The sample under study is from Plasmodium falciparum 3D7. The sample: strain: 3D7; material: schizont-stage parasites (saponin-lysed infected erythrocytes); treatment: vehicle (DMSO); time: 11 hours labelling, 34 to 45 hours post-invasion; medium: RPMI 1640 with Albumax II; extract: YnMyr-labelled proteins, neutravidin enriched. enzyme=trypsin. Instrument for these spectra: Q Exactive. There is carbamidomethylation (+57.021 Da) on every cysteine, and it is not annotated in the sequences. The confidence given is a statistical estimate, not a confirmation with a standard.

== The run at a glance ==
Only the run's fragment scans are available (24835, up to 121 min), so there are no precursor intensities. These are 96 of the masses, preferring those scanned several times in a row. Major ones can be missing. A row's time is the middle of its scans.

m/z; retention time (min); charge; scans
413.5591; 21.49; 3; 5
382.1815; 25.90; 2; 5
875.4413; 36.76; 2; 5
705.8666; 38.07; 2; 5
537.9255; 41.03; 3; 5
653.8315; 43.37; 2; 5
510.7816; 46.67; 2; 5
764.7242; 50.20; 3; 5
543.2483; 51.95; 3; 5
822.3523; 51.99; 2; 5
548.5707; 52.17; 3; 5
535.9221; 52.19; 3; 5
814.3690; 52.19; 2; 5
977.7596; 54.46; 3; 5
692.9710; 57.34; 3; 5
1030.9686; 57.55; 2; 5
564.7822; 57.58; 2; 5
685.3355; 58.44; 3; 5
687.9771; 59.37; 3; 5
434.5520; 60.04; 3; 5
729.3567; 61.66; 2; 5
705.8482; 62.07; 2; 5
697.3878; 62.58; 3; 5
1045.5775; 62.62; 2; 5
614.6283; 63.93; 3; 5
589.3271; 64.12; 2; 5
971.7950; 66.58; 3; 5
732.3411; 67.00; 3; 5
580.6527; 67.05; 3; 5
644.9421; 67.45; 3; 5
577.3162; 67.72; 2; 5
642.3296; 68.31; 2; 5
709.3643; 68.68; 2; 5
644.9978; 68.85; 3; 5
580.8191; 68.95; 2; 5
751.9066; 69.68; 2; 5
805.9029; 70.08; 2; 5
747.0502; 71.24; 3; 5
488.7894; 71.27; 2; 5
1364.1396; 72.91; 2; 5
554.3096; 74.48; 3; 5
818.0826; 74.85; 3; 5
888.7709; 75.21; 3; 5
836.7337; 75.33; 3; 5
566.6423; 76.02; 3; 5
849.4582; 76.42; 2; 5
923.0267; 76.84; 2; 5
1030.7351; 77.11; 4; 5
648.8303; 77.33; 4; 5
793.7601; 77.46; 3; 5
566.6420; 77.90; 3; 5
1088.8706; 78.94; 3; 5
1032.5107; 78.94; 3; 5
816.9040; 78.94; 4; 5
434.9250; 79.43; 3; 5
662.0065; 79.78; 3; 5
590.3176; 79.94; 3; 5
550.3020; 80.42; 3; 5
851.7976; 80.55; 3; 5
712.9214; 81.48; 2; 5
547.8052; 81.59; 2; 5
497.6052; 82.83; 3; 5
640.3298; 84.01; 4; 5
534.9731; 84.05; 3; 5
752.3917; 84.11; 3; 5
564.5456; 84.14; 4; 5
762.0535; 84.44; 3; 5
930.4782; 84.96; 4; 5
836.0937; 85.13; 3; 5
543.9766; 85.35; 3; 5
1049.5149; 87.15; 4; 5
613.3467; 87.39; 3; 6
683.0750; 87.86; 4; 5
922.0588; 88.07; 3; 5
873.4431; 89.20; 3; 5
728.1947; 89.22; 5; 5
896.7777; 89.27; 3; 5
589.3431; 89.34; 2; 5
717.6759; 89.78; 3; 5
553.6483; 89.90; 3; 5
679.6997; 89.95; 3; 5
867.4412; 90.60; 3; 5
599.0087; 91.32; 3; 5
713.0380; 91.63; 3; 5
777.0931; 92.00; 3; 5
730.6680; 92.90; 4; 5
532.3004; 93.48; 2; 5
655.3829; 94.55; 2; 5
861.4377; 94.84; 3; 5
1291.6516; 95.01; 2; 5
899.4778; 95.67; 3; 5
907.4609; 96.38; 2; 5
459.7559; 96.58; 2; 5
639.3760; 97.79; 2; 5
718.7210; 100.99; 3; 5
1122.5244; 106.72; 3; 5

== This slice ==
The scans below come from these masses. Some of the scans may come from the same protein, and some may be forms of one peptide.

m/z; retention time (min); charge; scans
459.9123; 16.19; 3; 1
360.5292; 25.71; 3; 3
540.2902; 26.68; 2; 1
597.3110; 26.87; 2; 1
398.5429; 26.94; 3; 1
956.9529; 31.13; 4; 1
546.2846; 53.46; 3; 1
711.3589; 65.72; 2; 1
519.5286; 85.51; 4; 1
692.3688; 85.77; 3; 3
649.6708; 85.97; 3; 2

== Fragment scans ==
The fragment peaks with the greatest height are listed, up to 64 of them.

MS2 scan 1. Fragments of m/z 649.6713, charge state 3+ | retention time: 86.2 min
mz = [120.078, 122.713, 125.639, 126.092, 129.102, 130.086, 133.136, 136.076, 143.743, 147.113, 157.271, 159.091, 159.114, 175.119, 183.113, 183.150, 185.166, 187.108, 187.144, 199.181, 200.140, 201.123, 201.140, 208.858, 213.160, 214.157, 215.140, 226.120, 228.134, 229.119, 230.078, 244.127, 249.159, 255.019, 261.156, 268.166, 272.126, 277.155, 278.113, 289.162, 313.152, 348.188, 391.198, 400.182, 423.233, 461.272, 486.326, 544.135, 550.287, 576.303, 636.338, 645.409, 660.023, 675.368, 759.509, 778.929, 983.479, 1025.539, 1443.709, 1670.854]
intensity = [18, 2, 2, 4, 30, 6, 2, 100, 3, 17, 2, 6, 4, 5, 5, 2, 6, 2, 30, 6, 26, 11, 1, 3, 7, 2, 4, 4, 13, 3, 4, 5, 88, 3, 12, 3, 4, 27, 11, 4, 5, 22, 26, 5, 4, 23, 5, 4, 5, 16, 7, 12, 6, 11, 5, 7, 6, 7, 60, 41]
ID: LYNLGDVFNHVVDISNK
Reliability: firm
Source protein: Merozoite surface protein 7 (PF3D7_1335100, Q8IDX8)
Annotated peaks: 147.113 is y1, 261.156 is y2, 348.188 is y3, 461.272 is y4, 576.303 is y5, 675.368 is y6, 1025.539 is y9, 636.338 is y11^2, 1670.854 is y15, 277.155 is b2, 391.198 is b3, 129.102 is y1-H2O, 130.086 is y1-NH3, 244.127 is y2-NH3, 249.159 is a2, 183.113 is IS-H2O internal, 200.140 is NL-CO internal, 201.123 is IS internal, 228.134 is NL internal, 229.119 is DI internal, 272.126 is GDV internal, 278.113 is YN internal, 400.182 is NLGD internal, 136.076 is imm(Y), 201.140 is NL-CO internal isotope

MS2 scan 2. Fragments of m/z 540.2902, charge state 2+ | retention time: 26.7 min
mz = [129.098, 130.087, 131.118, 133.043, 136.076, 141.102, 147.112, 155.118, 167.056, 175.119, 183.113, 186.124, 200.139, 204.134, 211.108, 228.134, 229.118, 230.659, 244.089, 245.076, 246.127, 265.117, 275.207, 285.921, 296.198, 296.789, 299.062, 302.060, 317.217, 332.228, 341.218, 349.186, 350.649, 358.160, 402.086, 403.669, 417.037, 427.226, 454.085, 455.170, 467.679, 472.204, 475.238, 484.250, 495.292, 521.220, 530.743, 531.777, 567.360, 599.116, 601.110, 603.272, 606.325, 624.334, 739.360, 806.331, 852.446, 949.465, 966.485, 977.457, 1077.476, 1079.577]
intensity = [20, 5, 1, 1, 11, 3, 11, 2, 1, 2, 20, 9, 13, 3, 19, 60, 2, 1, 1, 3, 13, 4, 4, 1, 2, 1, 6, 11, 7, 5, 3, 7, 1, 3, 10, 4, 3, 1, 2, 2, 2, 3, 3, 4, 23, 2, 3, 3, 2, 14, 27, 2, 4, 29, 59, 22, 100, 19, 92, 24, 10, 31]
ID: INLDEYGKK
Reliability: firm
Source protein: Merozoite surface protein 7 (PF3D7_1335100, Q8IDX8)
Annotated peaks: 147.112 is y1, 275.207 is y2, 332.228 is y3, 495.292 is y4, 624.334 is y5, 739.360 is y6, 852.446 is y7, 966.485 is y8, 228.134 is b2, 341.218 is b3, 130.087 is y1-NH3, 606.325 is y5-H2O, 949.465 is y8-NH3, 475.238 is y8-NH3^2, 211.108 is b2-NH3, 200.139 is a2, 531.777 is precursor-NH3^2, 1079.577 is precursor, 186.124 is GK internal, 229.118 is LD internal, 245.076 is DE internal, 349.186 is YGK internal, 358.160 is LDE internal, 472.204 is NLDE internal, 521.220 is LDEY internal, 136.076 is imm(Y)

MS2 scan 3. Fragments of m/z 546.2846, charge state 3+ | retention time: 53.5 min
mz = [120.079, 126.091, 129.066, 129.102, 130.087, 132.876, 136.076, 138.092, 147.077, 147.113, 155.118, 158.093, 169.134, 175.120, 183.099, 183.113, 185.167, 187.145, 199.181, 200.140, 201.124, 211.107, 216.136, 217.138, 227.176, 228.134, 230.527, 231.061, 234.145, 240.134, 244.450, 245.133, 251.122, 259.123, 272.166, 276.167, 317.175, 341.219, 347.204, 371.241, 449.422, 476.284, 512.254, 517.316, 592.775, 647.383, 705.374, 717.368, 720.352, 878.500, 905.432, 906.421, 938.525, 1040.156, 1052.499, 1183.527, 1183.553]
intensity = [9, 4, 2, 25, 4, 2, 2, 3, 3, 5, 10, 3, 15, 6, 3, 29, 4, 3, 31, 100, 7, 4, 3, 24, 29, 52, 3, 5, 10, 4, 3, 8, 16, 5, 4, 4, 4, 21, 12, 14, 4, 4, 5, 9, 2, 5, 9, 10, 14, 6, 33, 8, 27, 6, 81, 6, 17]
ID: NLIIMFGQEDNKSK
Reliability: firm
Source protein: Merozoite surface protein 7 (PF3D7_1335100, Q8IDX8)
Annotated peaks: 147.113 is y1, 234.145 is y2, 476.284 is y4, 720.352 is y6, 905.432 is y8, 1052.499 is y9, 228.134 is b2, 341.219 is b3, 129.102 is y1-H2O, 130.087 is y1-NH3, 216.136 is y2-H2O, 211.107 is b2-NH3, 200.140 is a2, 199.181 is LI-CO internal, 217.138 is IM-CO internal, 227.176 is LI internal, 245.133 is IM internal, 120.079 is imm(F)

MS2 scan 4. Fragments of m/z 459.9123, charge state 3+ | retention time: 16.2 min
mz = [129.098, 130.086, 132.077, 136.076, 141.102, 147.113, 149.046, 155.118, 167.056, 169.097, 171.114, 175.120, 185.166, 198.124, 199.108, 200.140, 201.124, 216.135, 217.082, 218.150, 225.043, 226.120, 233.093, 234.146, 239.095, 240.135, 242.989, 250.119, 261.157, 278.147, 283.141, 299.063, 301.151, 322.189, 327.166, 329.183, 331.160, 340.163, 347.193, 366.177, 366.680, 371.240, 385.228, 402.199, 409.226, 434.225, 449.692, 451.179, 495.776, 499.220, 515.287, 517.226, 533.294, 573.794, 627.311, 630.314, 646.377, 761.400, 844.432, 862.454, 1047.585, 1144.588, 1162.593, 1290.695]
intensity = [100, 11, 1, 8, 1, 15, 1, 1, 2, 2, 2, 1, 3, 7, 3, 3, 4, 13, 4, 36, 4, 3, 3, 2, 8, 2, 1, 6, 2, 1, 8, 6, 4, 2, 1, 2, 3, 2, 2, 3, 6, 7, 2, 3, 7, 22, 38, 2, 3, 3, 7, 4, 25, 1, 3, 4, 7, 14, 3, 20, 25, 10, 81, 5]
ID: SKN[+0.9840]GKTDIVSEAK
Reliability: firm
Source protein: Merozoite surface protein 7 (PF3D7_1335100, Q8IDX8)
Annotated peaks: 147.113 is y1, 218.150 is y2, 347.193 is y3, 434.225 is y4, 533.294 is y5, 646.377 is y6, 761.400 is y7, 862.454 is y8, 495.776 is y9^2, 1162.593 is y11, 1290.695 is y12, 216.135 is b2, 331.160 is b3, 366.680 is b7^2, 130.086 is y1-NH3, 200.140 is y2-H2O, 201.124 is y2-NH3, 329.183 is y3-H2O, 515.287 is y5-H2O, 1144.588 is y11-H2O, 198.124 is b2-H2O, 199.108 is b2-NH3, 217.082 is TD internal, 301.151 is KN[+0.9840]G internal, 402.199 is N[+0.9840]GKT internal

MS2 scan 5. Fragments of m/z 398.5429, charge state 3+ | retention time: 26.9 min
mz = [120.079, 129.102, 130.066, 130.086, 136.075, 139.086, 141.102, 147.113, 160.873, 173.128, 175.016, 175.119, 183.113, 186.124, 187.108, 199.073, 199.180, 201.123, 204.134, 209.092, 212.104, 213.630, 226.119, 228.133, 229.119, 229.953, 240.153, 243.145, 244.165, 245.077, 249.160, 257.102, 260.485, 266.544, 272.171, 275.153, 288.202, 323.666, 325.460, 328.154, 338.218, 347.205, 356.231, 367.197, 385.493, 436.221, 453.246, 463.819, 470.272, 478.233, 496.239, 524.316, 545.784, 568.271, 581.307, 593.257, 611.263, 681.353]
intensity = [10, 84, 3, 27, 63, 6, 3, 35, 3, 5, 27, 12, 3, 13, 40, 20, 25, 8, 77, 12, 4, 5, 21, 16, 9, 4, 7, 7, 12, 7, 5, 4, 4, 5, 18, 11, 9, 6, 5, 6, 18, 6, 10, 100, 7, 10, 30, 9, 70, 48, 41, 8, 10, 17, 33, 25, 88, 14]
ID: NKINLDEYGK
Reliability: firm
Source protein: Merozoite surface protein 7 (PF3D7_1335100, Q8IDX8)
Annotated peaks: 147.113 is y1, 204.134 is y2, 367.197 is y3, 496.239 is y4, 611.263 is y5, 243.145 is b2, 356.231 is b3, 470.272 is b4, 129.102 is y1-H2O, 130.086 is y1-NH3, 186.124 is y2-H2O, 187.108 is y2-NH3, 478.233 is y4-H2O, 593.257 is y5-H2O, 226.119 is b2-NH3, 338.218 is b3-H2O, 453.246 is b4-NH3, 681.353 is b6-NH3, 201.123 is LD-CO internal, 228.133 is IN internal, 229.119 is LD internal, 245.077 is DE internal, 136.075 is imm(Y)

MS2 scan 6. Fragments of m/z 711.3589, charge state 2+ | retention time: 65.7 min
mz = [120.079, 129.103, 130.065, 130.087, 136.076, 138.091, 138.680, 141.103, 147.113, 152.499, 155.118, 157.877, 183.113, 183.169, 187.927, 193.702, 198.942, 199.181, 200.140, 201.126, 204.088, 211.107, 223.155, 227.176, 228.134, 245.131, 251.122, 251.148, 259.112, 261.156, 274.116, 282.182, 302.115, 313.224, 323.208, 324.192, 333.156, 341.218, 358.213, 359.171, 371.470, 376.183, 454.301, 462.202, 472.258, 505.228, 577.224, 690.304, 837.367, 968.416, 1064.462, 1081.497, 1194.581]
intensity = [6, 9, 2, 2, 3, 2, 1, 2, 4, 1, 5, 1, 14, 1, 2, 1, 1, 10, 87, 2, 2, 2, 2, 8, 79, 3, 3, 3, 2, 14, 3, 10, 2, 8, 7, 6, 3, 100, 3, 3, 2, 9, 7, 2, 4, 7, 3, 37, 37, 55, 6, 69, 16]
Compared with scan 3, this peptide measures about 215.13 Da lighter. The peaks in common include scan 3's b2, b3 and y1. Shifted by that mass: that scan's y4 to 261.156 (y2 here), y6 to 505.228 (y4 here), y8 to 690.304 (y6 here), y9 to 837.367 (y7 here).
ID: NLIIMFGQEDNK
Reliability: firm
Source protein: Merozoite surface protein 7 (PF3D7_1335100, Q8IDX8)
Annotated peaks: 147.113 is y1, 261.156 is y2, 376.183 is y3, 505.228 is y4, 690.304 is y6, 837.367 is y7, 968.416 is y8, 1081.497 is y9, 1194.581 is y10, 228.134 is b2, 341.218 is b3, 454.301 is b4, 129.103 is y1-H2O, 130.087 is y1-NH3, 1064.462 is y9-NH3, 211.107 is b2-NH3, 323.208 is b3-H2O, 324.192 is b3-NH3, 200.140 is a2, 313.224 is a3, 199.181 is LI-CO internal, 227.176 is LI internal, 245.131 is IM internal, 333.156 is FGQ internal, 358.213 is IIM internal, 462.202 is FGQE internal, 120.079 is imm(F)

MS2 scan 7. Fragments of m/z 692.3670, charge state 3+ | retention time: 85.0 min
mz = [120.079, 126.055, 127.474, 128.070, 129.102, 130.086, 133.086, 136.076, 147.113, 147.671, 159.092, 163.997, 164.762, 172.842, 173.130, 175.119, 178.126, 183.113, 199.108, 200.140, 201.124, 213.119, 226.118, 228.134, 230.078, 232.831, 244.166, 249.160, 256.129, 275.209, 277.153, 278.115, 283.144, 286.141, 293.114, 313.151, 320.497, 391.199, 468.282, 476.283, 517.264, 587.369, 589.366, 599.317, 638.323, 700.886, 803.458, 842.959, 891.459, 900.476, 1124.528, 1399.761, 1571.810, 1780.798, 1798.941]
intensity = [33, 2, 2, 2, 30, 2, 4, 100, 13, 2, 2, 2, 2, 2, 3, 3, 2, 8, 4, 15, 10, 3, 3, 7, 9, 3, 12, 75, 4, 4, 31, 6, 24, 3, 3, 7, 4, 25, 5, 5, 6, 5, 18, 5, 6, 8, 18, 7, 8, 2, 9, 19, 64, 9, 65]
Relative to scan 1, this peptide measures about 128.09 Da heavier. The peaks in common include that scan's b2, b3 and y1. Moved by the same mass: scan 1's y3 to 476.283 (y4 here), y4 to 589.366 (y5 here), y6 to 803.458 (y7 here), y15 to 1798.941 (y16 here).
ID: LYNLGDVFNHVVDISNKK
Reliability: firm
Source protein: Merozoite surface protein 7 (PF3D7_1335100, Q8IDX8)
Annotated peaks: 147.113 is y1, 275.209 is y2, 476.283 is y4, 589.366 is y5, 803.458 is y7, 1399.761 is y12, 1571.810 is y14, 842.959 is y15^2, 1798.941 is y16, 277.153 is b2, 391.199 is b3, 129.102 is y1-H2O, 130.086 is y1-NH3, 891.459 is y16-NH3^2, 249.160 is a2, 173.130 is IS-CO internal, 183.113 is IS-H2O internal, 200.140 is NL-CO internal, 201.124 is IS internal, 228.134 is NL internal, 278.115 is YN internal, 286.141 is LGD internal, 120.079 is imm(F), 136.076 is imm(Y)

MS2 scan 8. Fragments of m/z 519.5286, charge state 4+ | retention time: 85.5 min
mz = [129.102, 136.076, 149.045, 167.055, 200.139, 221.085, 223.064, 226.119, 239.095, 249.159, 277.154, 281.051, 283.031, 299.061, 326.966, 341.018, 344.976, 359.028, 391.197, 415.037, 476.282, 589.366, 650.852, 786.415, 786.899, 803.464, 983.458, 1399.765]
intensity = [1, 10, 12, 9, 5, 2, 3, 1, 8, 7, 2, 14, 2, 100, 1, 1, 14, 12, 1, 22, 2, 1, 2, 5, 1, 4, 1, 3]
The same neutral mass as scan 7, at another charge and at about the same time. Recurring here: scan 7's b2, b3, y4, y5, y7 and y12.
ID: LYNLGDVFNHVVDISNKK
Reliability: good
Source protein: Merozoite surface protein 7 (PF3D7_1335100, Q8IDX8)
Annotated peaks: 476.282 is y4, 589.366 is y5, 803.464 is y7, 650.852 is y11^2, 1399.765 is y12, 786.415 is y14^2, 277.154 is b2, 391.197 is b3, 129.102 is y1-H2O, 249.159 is a2, 136.076 is imm(Y)

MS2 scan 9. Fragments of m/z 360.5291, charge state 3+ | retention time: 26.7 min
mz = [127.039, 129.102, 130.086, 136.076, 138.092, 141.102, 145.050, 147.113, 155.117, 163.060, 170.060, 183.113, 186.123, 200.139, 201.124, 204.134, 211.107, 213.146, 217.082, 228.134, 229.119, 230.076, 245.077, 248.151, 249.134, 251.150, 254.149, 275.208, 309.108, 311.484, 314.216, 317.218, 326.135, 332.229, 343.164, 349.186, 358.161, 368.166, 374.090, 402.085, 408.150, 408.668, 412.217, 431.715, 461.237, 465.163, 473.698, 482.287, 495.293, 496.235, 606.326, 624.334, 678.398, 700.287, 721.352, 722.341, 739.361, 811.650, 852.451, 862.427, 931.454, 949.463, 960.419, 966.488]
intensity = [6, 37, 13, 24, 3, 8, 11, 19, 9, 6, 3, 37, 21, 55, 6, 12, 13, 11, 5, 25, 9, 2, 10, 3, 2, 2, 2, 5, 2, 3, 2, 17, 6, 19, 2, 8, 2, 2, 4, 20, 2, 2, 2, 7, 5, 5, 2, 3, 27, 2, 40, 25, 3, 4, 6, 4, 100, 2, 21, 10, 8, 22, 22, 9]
The same neutral mass as scan 2, in a different charge state and at about the same time. The peaks in common include scan 2's y1, y2, y3, y4, y5, y6, y7 and y8.
ID: INLDEYGKK
Reliability: firm
Source protein: Merozoite surface protein 7 (PF3D7_1335100, Q8IDX8)
Annotated peaks: 147.113 is y1, 275.208 is y2, 332.229 is y3, 495.293 is y4, 248.151 is y4^2, 624.334 is y5, 739.361 is y6, 852.451 is y7, 966.488 is y8, 228.134 is b2, 129.102 is y1-H2O, 130.086 is y1-NH3, 314.216 is y3-H2O, 606.326 is y5-H2O, 721.352 is y6-H2O, 722.341 is y6-NH3, 949.463 is y8-NH3, 211.107 is b2-NH3, 200.139 is a2, 186.123 is GK internal, 201.124 is LD-CO internal, 217.082 is DE-CO internal, 229.119 is LD internal, 245.077 is DE internal, 349.186 is YGK internal, 358.161 is LDE internal, 465.163 is DEYG internal, 136.076 is imm(Y)

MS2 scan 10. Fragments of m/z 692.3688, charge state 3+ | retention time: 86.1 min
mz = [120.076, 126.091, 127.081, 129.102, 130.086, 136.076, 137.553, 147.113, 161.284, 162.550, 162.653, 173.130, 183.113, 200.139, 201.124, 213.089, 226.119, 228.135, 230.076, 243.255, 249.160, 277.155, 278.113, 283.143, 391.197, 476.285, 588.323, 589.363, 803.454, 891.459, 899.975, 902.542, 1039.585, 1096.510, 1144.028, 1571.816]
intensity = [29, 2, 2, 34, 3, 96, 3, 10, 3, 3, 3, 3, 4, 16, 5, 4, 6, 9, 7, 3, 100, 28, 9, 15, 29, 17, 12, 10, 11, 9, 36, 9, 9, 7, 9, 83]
The same neutral mass as scan 8, in a different charge state. The peaks in common include scan 8's b2, b3, y4, y5 and y7.
ID: LYNLGDVFNHVVDISNKK
Reliability: firm
Source protein: Merozoite surface protein 7 (PF3D7_1335100, Q8IDX8)
Annotated peaks: 147.113 is y1, 476.285 is y4, 589.363 is y5, 803.454 is y7, 902.542 is y8, 1039.585 is y9, 1571.816 is y14, 899.975 is y16^2, 277.155 is b2, 391.197 is b3, 129.102 is y1-H2O, 130.086 is y1-NH3, 891.459 is y16-NH3^2, 249.160 is a2, 173.130 is IS-CO internal, 183.113 is IS-H2O internal, 200.139 is NL-CO internal, 201.124 is IS internal, 228.135 is NL internal, 278.113 is YN internal, 136.076 is imm(Y)

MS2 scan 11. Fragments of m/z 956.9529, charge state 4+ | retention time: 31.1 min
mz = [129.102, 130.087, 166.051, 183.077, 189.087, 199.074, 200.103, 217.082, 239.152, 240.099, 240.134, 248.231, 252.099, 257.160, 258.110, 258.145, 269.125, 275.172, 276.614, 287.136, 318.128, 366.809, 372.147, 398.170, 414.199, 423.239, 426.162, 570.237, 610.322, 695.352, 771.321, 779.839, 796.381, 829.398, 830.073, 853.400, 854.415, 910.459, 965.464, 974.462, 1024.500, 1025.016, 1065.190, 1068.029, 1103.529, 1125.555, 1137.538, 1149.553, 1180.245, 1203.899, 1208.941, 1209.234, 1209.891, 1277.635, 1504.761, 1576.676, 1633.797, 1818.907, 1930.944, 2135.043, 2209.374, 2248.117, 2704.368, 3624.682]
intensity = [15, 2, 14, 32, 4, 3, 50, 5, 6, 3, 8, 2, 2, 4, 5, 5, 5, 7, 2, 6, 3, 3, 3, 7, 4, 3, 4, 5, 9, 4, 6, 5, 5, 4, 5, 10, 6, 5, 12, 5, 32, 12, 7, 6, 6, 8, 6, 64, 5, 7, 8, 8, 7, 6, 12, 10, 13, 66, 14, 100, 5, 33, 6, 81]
ID: AQSETDTQSKNEQEISTQGQEVQKPAQGGESTFQK at M+1
Reliability: good
Source protein: Merozoite surface protein 7 (PF3D7_1335100, Q8IDX8)
Annotated peaks: 275.172 is y2, 610.322 is y5, 796.381 is y7, 853.400 is y8, 1149.553 is y11, 1277.635 is y12, 1504.761 is y14, 1633.797 is y15, 1818.907 is y17, 1024.500 is y19^2, 2135.043 is y20, 1068.029 is y20^2, 2248.117 is y21, 3624.682 is y33, 200.103 is b2, 287.136 is b3, 1576.676 is b14, 129.102 is y1-H2O, 130.087 is y1-NH3, 257.160 is y2-H2O, 258.145 is y2-NH3, 965.464 is y18-NH3^2, 183.077 is b2-NH3, 269.125 is b3-H2O, 398.170 is b4-H2O, 779.839 is b14-H2O^2, 189.087 is ST internal, 217.082 is SE internal, 240.099 is EQ-H2O internal, 258.110 is EQ internal, 318.128 is SET internal, 414.199 is GQEV internal

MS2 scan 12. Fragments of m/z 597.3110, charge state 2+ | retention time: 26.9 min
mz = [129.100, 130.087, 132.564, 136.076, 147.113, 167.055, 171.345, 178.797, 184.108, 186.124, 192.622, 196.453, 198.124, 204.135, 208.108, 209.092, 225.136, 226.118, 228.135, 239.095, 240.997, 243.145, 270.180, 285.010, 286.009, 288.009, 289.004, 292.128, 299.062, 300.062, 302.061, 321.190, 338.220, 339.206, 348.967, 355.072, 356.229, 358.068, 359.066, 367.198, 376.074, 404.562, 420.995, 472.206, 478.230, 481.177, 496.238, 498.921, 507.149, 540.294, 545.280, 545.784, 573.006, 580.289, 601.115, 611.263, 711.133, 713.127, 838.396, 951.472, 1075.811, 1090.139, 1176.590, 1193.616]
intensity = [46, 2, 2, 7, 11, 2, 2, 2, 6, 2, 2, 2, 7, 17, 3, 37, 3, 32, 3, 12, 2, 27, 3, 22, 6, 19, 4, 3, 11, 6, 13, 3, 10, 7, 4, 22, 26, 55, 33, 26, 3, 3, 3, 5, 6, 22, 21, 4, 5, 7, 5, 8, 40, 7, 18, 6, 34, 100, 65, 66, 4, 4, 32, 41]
Same neutral mass as scan 5, at another charge and at about the same time. Recurring here: scan 5's b2, b3, y1, y2, y3, y4 and y5.
ID: NKINLDEYGK
Reliability: firm
Source protein: Merozoite surface protein 7 (PF3D7_1335100, Q8IDX8)
Annotated peaks: 147.113 is y1, 204.135 is y2, 367.198 is y3, 496.238 is y4, 611.263 is y5, 838.396 is y7, 951.472 is y8, 540.294 is y9^2, 243.145 is b2, 356.229 is b3, 130.087 is y1-NH3, 186.124 is y2-H2O, 478.230 is y4-H2O, 225.136 is b2-H2O, 226.118 is b2-NH3, 338.220 is b3-H2O, 339.206 is b3-NH3, 1193.616 is precursor, 472.206 is NLDE internal, 136.076 is imm(Y)

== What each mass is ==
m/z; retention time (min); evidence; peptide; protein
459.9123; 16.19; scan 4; SKN[+0.9840]GKTDIVSEAK; Merozoite surface protein 7 (Q8IDX8)
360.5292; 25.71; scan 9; INLDEYGKK; Merozoite surface protein 7 (Q8IDX8)
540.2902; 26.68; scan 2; INLDEYGKK; Merozoite surface protein 7 (Q8IDX8)
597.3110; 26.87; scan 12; NKINLDEYGK; Merozoite surface protein 7 (Q8IDX8)
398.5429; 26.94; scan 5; NKINLDEYGK; Merozoite surface protein 7 (Q8IDX8)
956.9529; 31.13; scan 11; AQSETDTQSKNEQEISTQGQEVQKPAQGGESTFQK at M+1; Merozoite surface protein 7 (Q8IDX8)
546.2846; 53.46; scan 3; NLIIMFGQEDNKSK; Merozoite surface protein 7 (Q8IDX8)
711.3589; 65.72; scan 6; NLIIMFGQEDNK; Merozoite surface protein 7 (Q8IDX8)
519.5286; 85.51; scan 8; LYNLGDVFNHVVDISNKK; Merozoite surface protein 7 (Q8IDX8)
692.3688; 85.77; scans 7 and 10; LYNLGDVFNHVVDISNKK; Merozoite surface protein 7 (Q8IDX8)
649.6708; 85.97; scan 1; LYNLGDVFNHVVDISNK; Merozoite surface protein 7 (Q8IDX8)

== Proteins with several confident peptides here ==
- Scans 1, 2, 3, 4, 5, 6, 7, 8, 9, 10, 11 and 12: 8 peptides of Merozoite surface protein 7 (PF3D7_1335100, Q8IDX8). These scans cover residues 175-209, 215-243 and 266-290 of its 351 residues.